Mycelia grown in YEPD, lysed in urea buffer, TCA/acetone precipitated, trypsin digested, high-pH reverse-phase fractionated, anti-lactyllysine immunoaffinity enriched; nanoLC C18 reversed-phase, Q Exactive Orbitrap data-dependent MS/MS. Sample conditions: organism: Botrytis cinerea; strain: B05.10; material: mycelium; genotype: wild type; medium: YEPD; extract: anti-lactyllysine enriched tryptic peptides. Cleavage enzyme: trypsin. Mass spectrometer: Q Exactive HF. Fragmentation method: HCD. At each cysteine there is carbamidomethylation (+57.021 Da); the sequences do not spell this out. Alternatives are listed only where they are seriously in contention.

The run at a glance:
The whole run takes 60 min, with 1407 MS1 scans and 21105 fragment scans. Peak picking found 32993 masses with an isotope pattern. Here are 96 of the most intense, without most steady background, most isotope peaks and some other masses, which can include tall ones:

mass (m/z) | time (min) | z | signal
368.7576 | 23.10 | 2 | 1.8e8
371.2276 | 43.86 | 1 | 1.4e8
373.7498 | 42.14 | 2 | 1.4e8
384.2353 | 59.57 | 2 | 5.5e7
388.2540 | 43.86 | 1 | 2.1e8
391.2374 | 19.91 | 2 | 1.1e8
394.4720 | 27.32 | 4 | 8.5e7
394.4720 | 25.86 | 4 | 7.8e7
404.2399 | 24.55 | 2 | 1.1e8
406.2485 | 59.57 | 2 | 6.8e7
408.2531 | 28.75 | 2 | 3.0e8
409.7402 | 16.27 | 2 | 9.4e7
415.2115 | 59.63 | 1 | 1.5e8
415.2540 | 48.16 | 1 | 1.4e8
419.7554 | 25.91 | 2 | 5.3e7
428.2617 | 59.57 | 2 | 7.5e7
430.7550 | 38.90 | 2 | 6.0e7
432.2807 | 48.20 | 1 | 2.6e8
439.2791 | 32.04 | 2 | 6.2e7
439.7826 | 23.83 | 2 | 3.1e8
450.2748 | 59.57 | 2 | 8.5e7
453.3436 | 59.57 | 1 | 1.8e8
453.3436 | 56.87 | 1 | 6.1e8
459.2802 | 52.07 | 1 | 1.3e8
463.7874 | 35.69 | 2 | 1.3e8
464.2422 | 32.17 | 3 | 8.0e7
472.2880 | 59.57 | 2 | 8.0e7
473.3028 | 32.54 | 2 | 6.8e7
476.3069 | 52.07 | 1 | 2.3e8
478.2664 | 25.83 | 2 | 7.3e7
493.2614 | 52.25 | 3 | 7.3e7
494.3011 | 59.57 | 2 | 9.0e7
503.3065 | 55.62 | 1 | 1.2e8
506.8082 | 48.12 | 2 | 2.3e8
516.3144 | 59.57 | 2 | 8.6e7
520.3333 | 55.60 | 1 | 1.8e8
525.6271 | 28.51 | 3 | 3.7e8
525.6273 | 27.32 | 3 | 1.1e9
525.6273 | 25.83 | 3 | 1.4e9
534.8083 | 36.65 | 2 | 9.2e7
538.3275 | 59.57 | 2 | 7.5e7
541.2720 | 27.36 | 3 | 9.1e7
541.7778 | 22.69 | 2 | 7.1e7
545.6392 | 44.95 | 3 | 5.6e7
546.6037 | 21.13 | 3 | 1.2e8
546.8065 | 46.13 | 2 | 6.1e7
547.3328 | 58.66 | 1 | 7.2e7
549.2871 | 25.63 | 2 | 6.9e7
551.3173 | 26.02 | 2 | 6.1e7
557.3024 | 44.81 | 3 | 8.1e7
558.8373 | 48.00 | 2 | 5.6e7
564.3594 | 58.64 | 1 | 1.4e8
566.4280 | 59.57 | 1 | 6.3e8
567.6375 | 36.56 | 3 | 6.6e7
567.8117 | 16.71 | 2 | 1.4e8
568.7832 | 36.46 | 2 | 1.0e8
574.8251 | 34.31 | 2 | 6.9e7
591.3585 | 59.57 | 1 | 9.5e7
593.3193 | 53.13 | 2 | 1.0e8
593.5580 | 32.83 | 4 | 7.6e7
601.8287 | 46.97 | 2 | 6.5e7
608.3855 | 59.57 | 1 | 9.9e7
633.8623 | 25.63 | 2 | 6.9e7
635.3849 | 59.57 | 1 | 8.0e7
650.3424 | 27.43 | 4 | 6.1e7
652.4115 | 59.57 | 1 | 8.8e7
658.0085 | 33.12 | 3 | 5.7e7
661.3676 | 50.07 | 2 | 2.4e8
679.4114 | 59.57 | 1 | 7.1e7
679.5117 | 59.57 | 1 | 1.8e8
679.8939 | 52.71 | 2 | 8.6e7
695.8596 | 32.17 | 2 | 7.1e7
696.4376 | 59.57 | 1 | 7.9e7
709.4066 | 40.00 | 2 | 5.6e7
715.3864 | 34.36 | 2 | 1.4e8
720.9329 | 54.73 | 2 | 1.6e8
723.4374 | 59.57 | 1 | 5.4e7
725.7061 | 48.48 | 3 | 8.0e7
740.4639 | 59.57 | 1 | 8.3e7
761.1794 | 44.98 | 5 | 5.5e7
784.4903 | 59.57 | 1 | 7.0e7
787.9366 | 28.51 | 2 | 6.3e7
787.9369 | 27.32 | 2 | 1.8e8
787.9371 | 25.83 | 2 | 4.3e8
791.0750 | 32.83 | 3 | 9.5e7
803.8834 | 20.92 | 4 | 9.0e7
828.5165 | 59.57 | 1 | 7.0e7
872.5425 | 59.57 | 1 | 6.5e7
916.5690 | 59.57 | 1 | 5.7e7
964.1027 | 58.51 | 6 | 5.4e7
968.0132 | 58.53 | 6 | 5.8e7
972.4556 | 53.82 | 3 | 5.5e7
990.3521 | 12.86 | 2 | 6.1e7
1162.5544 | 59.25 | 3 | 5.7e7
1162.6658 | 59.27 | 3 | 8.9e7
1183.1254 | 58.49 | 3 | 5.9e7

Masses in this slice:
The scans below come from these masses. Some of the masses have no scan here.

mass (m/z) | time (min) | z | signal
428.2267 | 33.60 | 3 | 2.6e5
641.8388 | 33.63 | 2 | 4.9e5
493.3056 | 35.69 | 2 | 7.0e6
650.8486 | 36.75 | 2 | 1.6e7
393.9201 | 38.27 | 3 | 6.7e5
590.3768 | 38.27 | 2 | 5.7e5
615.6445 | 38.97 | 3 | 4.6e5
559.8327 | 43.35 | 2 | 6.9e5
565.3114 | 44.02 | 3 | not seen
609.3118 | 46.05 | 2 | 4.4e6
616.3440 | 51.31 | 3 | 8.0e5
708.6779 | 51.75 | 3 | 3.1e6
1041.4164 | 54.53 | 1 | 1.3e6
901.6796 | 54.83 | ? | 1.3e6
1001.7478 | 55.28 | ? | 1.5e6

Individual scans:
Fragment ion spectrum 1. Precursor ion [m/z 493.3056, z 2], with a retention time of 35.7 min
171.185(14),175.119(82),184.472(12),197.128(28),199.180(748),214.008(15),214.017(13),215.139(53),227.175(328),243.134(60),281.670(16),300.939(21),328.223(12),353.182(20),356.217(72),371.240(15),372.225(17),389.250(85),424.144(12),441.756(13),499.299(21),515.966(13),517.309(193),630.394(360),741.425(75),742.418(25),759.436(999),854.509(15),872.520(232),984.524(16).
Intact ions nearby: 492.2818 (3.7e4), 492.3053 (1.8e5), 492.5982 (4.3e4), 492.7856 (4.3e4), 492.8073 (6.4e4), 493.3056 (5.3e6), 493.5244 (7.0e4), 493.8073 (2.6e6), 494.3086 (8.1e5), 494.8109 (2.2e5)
Annotated peaks:
mz,ion
175.119,y1
389.250,y2
517.309,y3
630.394,y4
759.436,y5
872.520,y6
227.175,b2
356.217,b3
371.240,y2-18
372.225,y2-17
499.299,y3-18
741.425,y5-18
854.509,y6-18
199.180,a2
328.223,a3
215.139,int. LE-28
243.134,int. LE
ID: LLELQK(+86.04)R (confidence 90%)

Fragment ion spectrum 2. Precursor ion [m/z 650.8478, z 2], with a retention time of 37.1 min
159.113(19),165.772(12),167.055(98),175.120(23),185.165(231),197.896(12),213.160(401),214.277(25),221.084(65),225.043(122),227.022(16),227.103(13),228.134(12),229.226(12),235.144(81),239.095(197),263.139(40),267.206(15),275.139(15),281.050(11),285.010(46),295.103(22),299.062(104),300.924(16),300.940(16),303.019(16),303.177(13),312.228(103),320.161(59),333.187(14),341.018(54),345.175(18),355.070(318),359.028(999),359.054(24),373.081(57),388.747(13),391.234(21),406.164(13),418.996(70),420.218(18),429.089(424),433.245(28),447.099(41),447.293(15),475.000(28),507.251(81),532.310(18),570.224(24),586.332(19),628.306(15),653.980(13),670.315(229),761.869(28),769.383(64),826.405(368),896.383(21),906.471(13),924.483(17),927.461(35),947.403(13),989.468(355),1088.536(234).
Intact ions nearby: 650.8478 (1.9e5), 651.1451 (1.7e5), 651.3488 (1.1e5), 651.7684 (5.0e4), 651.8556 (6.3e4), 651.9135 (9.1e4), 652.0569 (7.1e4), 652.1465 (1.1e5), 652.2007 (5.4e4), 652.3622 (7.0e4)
Annotated peaks:
mz,ion
175.120,y1
333.187,y3
420.218,y4
507.251,y5
670.315,y6
769.383,y7
826.405,y8
989.468,y9
1088.536,y10
213.160,b2
312.228,b3
532.310,b5
185.165,a2
320.161,int. VYG
ID: LVVYGVYSSSAR (confidence 99%)

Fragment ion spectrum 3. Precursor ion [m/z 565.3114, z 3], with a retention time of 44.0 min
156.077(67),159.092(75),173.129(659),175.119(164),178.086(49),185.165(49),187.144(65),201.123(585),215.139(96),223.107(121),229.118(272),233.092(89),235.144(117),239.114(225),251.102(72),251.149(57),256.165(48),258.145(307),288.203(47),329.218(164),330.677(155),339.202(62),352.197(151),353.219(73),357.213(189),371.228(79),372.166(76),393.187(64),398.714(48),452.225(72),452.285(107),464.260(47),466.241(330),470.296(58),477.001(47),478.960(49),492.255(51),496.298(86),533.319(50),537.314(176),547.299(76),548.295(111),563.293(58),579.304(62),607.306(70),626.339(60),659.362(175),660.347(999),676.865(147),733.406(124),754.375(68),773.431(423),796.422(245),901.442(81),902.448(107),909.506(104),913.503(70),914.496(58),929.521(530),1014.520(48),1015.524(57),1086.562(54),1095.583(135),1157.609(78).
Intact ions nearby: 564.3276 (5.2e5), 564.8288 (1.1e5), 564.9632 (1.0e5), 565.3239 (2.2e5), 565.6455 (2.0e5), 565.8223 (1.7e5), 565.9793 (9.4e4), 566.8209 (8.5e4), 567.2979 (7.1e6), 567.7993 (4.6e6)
Annotated peaks:
mz,ion
175.119,y1
288.203,y2
496.298,y4
659.362,y5
796.422,y6
398.714,y6(2+)
909.506,y7
1095.583,y8
548.295,y8(2+)
626.339,y10(2+)
676.865,y11(2+)
733.406,y12(2+)
229.118,b2
201.123,a2
258.145,int. TGV
371.228,int. LTGV
372.166,int. HYA
159.092,immonium W
ID: VELTGVWIHYAHLR (confidence 99%)
Probably co-isolated: YSATIAALFFGHTHR, charge 3, m/z 564.63; its peaks: b2 251.102, b6 607.306, y6 754.375, y7 901.442, y8 1014.520

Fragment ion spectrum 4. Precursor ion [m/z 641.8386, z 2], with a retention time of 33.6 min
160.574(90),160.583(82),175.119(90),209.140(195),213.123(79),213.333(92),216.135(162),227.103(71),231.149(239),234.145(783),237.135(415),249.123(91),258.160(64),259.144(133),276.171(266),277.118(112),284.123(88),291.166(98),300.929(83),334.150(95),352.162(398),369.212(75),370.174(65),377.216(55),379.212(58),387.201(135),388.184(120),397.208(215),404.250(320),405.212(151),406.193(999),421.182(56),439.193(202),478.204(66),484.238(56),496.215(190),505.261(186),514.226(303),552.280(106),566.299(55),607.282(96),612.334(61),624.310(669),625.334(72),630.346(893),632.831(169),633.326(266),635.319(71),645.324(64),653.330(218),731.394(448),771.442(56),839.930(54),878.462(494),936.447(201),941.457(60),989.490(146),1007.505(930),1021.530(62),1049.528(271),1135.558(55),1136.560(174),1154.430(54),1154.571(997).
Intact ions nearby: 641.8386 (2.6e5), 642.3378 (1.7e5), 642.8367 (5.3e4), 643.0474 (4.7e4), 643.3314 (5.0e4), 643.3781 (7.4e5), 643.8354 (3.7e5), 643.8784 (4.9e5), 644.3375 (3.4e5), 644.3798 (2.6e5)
Annotated peaks:
mz,ion
234.145,y2
404.250,y4
630.346,y6
731.394,y7
878.462,y8
1007.505,y9
1154.571,y10
276.171,b2
405.212,b3
552.280,b4
653.330,b5
936.447,b8
1049.528,b9
1136.560,b10
216.135,y2-18
612.334,y6-18
989.490,y9-18
258.160,b2-18
259.144,b2-17
387.201,b3-18
388.184,b3-17
635.319,b5-18
377.216,a3
625.334,a5
1021.530,a9
632.831,p-18(2+)
633.326,p-17(2+)
227.103,int. PE
249.123,int. FT
277.118,int. FE
284.123,int. PEG
397.208,int. PEGI
484.238,int. PEGIS
ID: KFEFTPEGISK (confidence 99%)

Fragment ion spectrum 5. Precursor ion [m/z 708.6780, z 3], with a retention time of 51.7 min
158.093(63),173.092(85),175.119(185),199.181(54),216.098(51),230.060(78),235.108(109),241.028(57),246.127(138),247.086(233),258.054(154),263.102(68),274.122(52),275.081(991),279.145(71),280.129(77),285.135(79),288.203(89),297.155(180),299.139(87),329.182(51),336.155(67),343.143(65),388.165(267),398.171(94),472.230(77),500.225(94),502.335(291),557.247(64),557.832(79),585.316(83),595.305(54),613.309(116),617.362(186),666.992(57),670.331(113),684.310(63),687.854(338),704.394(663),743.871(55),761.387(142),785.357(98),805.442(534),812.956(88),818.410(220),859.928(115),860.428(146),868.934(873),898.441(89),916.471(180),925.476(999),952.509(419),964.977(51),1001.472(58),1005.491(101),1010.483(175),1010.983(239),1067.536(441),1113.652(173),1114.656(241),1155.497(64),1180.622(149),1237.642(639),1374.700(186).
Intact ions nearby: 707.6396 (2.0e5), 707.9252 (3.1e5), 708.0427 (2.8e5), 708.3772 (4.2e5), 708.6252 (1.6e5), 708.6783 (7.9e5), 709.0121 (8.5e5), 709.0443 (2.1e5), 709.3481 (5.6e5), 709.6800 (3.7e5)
Annotated peaks:
mz,ion
175.119,y1
288.203,y2
502.335,y3
617.362,y4
704.394,y5
805.442,y6
952.509,y7
1067.536,y8
1180.622,y9
1237.642,y10
1374.700,y11
687.854,y11(2+)
761.387,y12(2+)
818.410,y13(2+)
868.934,y14(2+)
925.476,y15(2+)
1005.491,y16(2+)
275.081,b2
388.165,b3
158.093,y1-17
859.928,y14-18(2+)
860.428,y14-17(2+)
916.471,y15-18(2+)
258.054,b2-17
1155.497,b10-17
247.086,a2
216.098,int. TN
235.108,int. DF-28
246.127,int. CL-28
263.102,int. DF
274.122,int. CL
285.135,int. FH
329.182,int. LTN
336.155,int. FTS
500.225,int. TNFH
ID: NCLTNFHGLDFTSDK(+86.04)LR (confidence 90%)

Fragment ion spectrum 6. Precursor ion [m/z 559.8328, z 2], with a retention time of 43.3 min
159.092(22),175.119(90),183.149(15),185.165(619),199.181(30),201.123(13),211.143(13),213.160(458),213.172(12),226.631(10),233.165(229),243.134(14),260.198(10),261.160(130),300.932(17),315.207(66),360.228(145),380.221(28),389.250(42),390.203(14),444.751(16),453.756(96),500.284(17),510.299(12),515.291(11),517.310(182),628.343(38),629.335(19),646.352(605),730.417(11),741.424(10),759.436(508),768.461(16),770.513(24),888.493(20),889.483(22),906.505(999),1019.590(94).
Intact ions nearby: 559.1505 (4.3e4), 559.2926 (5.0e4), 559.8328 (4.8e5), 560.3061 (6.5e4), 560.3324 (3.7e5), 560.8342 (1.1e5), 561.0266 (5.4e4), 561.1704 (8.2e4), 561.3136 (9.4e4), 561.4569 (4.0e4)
Annotated peaks:
mz,ion
175.119,y1
389.250,y2
517.310,y3
646.352,y4
759.436,y5
380.221,y5(2+)
906.505,y6
453.756,y6(2+)
1019.590,y7
510.299,y7(2+)
213.160,b2
360.228,b3
730.417,b6
500.284,y3-17
628.343,y4-18
741.424,y5-18
888.493,y6-18
889.483,y6-17
444.751,y6-18(2+)
185.165,a2
233.165,int. LF-28
243.134,int. LE
261.160,int. LF
390.203,int. FLE
ID: VLFLEQK(+86.04)R (confidence 90%)

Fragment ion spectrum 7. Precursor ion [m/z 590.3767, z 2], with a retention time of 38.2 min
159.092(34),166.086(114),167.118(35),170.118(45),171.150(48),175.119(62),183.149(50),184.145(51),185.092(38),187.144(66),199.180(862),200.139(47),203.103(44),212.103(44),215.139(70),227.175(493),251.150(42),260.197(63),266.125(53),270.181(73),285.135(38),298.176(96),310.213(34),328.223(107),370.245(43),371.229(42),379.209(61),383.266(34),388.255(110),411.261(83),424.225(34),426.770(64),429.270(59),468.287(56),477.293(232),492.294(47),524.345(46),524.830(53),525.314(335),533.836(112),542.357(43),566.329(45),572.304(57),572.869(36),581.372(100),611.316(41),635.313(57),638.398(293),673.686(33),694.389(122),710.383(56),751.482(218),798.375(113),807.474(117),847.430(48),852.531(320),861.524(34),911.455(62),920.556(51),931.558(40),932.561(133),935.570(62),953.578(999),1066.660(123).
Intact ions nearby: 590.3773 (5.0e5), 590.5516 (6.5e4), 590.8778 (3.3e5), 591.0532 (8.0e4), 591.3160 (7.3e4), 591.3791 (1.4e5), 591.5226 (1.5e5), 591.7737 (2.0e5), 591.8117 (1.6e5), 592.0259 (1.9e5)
Annotated peaks:
mz,ion
260.197,y2
388.255,y3
525.314,y4
638.398,y5
751.482,y6
852.531,y7
426.770,y7(2+)
953.578,y8
477.293,y8(2+)
1066.660,y9
533.836,y9(2+)
227.175,b2
328.223,b3
429.270,b4
542.357,b5
920.556,b8
370.245,y3-18
371.229,y3-17
935.570,y8-18
468.287,y8-18(2+)
524.830,y9-18(2+)
310.213,b3-18
411.261,b4-18
524.345,b5-18
199.180,a2
581.372,p-18(2+)
185.092,int. TT-18
187.144,int. LT-28
203.103,int. TT
215.139,int. LT
251.150,int. LH
266.125,int. HQ
379.209,int. LHQ
492.294,int. LLHQ
ID: ILTTLLHQLK (confidence 99%)

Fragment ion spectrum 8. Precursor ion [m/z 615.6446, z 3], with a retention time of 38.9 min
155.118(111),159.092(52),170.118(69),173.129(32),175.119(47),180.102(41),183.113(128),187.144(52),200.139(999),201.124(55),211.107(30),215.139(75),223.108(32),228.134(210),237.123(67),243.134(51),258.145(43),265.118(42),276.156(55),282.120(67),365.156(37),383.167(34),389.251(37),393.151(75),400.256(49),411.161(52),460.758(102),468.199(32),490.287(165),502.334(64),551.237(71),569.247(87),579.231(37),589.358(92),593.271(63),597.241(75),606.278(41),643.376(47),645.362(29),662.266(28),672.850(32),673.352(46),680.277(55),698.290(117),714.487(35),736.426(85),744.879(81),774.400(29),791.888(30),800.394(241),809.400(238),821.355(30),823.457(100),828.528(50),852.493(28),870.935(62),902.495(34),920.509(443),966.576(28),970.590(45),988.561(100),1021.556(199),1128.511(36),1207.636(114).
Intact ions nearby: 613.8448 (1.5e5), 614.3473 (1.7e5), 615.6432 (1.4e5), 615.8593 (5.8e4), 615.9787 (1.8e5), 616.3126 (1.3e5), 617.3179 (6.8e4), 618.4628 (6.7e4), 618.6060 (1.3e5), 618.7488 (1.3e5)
Annotated peaks:
mz,ion
276.156,y2
490.287,y3
589.358,y4
736.426,y5
823.457,y6
920.509,y7
460.758,y7(2+)
1021.556,y8
1207.636,y9
672.850,y10(2+)
744.879,y12(2+)
809.400,y13(2+)
228.134,b2
258.145,y2-18
902.495,y7-18
800.394,y13-18(2+)
211.107,b2-17
200.139,a2
215.139,int. IE-28
243.134,int. IE
282.120,int. GSH
411.161,int. EGSH
468.199,int. GSHW
645.362,int. PSFVK(+86.04)
774.400,int. PSFVK(+86.04)E
159.092,immonium W
673.352,y10(2+) 13C
ID: NIEGSHWTPSFVK(+86.04)EK (confidence 90%)

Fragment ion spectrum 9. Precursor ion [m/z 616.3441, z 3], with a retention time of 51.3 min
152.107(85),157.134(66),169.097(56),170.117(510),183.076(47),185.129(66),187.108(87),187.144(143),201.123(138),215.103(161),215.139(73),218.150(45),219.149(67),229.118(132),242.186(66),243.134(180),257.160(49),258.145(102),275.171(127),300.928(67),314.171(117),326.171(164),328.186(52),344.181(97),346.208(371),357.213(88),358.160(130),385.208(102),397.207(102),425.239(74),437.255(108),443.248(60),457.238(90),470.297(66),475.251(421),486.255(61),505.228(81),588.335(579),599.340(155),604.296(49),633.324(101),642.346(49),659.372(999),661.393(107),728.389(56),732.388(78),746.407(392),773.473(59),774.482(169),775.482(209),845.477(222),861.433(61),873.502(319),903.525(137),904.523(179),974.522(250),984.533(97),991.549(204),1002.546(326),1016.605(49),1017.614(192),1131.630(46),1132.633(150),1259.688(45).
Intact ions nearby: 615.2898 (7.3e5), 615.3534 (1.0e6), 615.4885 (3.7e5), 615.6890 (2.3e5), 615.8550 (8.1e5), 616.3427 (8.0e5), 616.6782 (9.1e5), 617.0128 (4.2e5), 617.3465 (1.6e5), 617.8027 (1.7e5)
Annotated peaks:
mz,ion
275.171,y2
346.208,y3
475.251,y4
588.335,y5
659.372,y6
873.502,y7
437.255,y7(2+)
1002.546,y8
242.186,b2
357.213,b3
470.297,b4
599.340,b5
746.407,b6
845.477,b7
974.522,b8
1259.688,b10
257.160,y2-18
258.145,y2-17
457.238,y4-18
642.346,y6-17
984.533,y8-18
157.134,int. AL-28
185.129,int. AL
201.123,int. DI-28
215.139,int. IE-28
229.118,int. DI
243.134,int. IE
314.171,int. ALE
326.171,int. EK(+86.04)-18
344.181,int. EK(+86.04)
358.160,int. DIE
385.208,int. ALEA
425.239,int. VEK(+86.04)-18
443.248,int. VEK(+86.04)
486.255,int. KDIE
505.228,int. DIEF
ID: IKDIEFVEK(+86.04)ALEAQK (confidence 90%)

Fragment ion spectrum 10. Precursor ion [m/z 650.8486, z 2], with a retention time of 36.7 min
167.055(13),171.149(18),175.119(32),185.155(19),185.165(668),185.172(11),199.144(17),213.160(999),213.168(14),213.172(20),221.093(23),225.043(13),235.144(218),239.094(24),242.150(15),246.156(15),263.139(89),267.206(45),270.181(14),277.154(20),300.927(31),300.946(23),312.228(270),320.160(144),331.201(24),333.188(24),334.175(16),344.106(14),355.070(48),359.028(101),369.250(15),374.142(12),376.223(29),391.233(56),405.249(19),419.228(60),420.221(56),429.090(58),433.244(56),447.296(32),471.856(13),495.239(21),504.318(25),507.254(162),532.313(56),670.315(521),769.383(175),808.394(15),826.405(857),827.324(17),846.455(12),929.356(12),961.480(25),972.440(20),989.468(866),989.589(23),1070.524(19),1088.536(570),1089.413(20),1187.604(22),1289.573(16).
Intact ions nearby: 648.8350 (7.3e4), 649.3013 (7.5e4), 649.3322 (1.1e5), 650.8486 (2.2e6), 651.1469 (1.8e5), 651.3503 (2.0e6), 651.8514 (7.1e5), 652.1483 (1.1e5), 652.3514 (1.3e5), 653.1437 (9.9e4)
The same precursor as scan 2 and at about the same time. Recurring here: that scan's y3, y4, y5, y6, y7, y8, y9 and y10.
Annotated peaks:
mz,ion
175.119,y1
246.156,y2
333.188,y3
420.221,y4
507.254,y5
670.315,y6
769.383,y7
826.405,y8
989.468,y9
495.239,y9(2+)
1088.536,y10
1187.604,y11
213.160,b2
312.228,b3
532.313,b5
808.394,y8-18
972.440,y9-17
1070.524,y10-18
185.165,a2
504.318,a5
171.149,int. VV-28
199.144,int. VV
221.093,int. YG
235.144,int. VY-28
263.139,int. VY
320.160,int. VYG
419.228,int. VVYG
ID: LVVYGVYSSSAR (confidence 99%)

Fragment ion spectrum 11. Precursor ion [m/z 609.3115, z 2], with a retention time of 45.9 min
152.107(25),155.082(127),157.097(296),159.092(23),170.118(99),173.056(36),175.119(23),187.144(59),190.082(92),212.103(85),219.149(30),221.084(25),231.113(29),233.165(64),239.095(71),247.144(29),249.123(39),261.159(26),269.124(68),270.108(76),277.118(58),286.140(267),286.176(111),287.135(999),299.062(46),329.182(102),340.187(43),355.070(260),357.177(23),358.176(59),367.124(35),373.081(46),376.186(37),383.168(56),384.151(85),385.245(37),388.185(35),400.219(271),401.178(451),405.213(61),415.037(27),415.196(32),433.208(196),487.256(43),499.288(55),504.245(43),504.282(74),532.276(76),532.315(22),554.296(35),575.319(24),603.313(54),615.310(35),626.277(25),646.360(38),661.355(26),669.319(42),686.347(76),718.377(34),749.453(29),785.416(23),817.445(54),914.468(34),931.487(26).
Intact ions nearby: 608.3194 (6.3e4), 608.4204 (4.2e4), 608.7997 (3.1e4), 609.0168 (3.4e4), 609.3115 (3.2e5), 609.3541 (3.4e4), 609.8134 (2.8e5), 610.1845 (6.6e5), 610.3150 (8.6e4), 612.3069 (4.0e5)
Annotated peaks:
mz,ion
190.082,y2
287.135,y3
401.178,y4
615.310,y5
686.347,y6
785.416,y7
157.097,b2
286.140,b3
433.208,b4
532.276,b5
603.313,b6
817.445,b7
931.487,b8
173.056,y2-17
269.124,y3-18
270.108,y3-17
383.168,y4-18
384.151,y4-17
669.319,y6-17
415.196,b4-18
400.219,b7-18(2+)
914.468,b8-17
405.213,a4
504.282,a5
575.319,a6
155.082,int. PG
212.103,int. NP
219.149,int. FV-28
247.144,int. FV
249.123,int. EF-28
277.118,int. EF
286.176,int. AK(+86.04)
329.182,int. K(+86.04)N
358.176,int. VEF-18
376.186,int. VEF
385.245,int. VAK(+86.04)
499.288,int. VAK(+86.04)N
532.315,int. FVAK(+86.04)
ID: GVEFVAK(+86.04)NPGN (confidence 90%)

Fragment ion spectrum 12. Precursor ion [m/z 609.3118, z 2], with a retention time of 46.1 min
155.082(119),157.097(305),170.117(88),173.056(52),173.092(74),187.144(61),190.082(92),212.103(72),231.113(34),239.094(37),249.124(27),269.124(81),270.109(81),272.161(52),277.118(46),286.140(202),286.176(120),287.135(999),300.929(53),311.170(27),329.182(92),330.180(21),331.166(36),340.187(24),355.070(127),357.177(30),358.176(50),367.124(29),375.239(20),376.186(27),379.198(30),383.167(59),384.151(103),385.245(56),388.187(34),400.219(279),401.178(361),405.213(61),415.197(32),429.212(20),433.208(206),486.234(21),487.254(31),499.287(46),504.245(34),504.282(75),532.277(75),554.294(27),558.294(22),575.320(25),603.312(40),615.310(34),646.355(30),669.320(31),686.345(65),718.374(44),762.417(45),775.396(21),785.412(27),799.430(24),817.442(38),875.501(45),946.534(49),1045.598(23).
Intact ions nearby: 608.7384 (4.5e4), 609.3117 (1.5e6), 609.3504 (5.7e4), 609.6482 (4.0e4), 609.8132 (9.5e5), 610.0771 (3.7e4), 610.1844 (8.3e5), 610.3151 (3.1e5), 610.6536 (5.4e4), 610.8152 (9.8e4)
The same precursor as scan 11 and at about the same time. The peaks in common include scan 11's b6, b7, y2, y3, y4, y5, y6 and y7.
Annotated peaks:
mz,ion
190.082,y2
287.135,y3
401.178,y4
615.310,y5
686.345,y6
785.412,y7
157.097,b2
286.140,b3
433.208,b4
532.277,b5
603.312,b6
817.442,b7
173.056,y2-17
269.124,y3-18
270.109,y3-17
383.167,y4-18
384.151,y4-17
669.320,y6-17
415.197,b4-18
799.430,b7-18
400.219,b7-18(2+)
405.213,a4
504.282,a5
575.320,a6
155.082,int. PG
212.103,int. NP
249.124,int. EF-28
277.118,int. EF
286.176,int. AK(+86.04)
329.182,int. K(+86.04)N
358.176,int. VEF-18
376.186,int. VEF
385.245,int. VAK(+86.04)
499.287,int. VAK(+86.04)N
ID: GVEFVAK(+86.04)NPGN (confidence 90%)

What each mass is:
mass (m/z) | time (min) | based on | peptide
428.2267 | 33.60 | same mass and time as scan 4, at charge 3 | KFEFTPEGISK
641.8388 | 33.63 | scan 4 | KFEFTPEGISK
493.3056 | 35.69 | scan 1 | LLELQK(+86.04)R
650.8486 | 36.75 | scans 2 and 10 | LVVYGVYSSSAR
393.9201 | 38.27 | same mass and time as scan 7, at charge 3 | ILTTLLHQLK
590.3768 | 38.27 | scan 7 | ILTTLLHQLK
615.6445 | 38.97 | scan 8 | NIEGSHWTPSFVK(+86.04)EK
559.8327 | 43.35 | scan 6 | VLFLEQK(+86.04)R
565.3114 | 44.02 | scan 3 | VELTGVWIHYAHLR
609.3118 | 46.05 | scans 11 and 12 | GVEFVAK(+86.04)NPGN
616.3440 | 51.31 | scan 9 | IKDIEFVEK(+86.04)ALEAQK
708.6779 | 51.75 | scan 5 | NCLTNFHGLDFTSDK(+86.04)LR
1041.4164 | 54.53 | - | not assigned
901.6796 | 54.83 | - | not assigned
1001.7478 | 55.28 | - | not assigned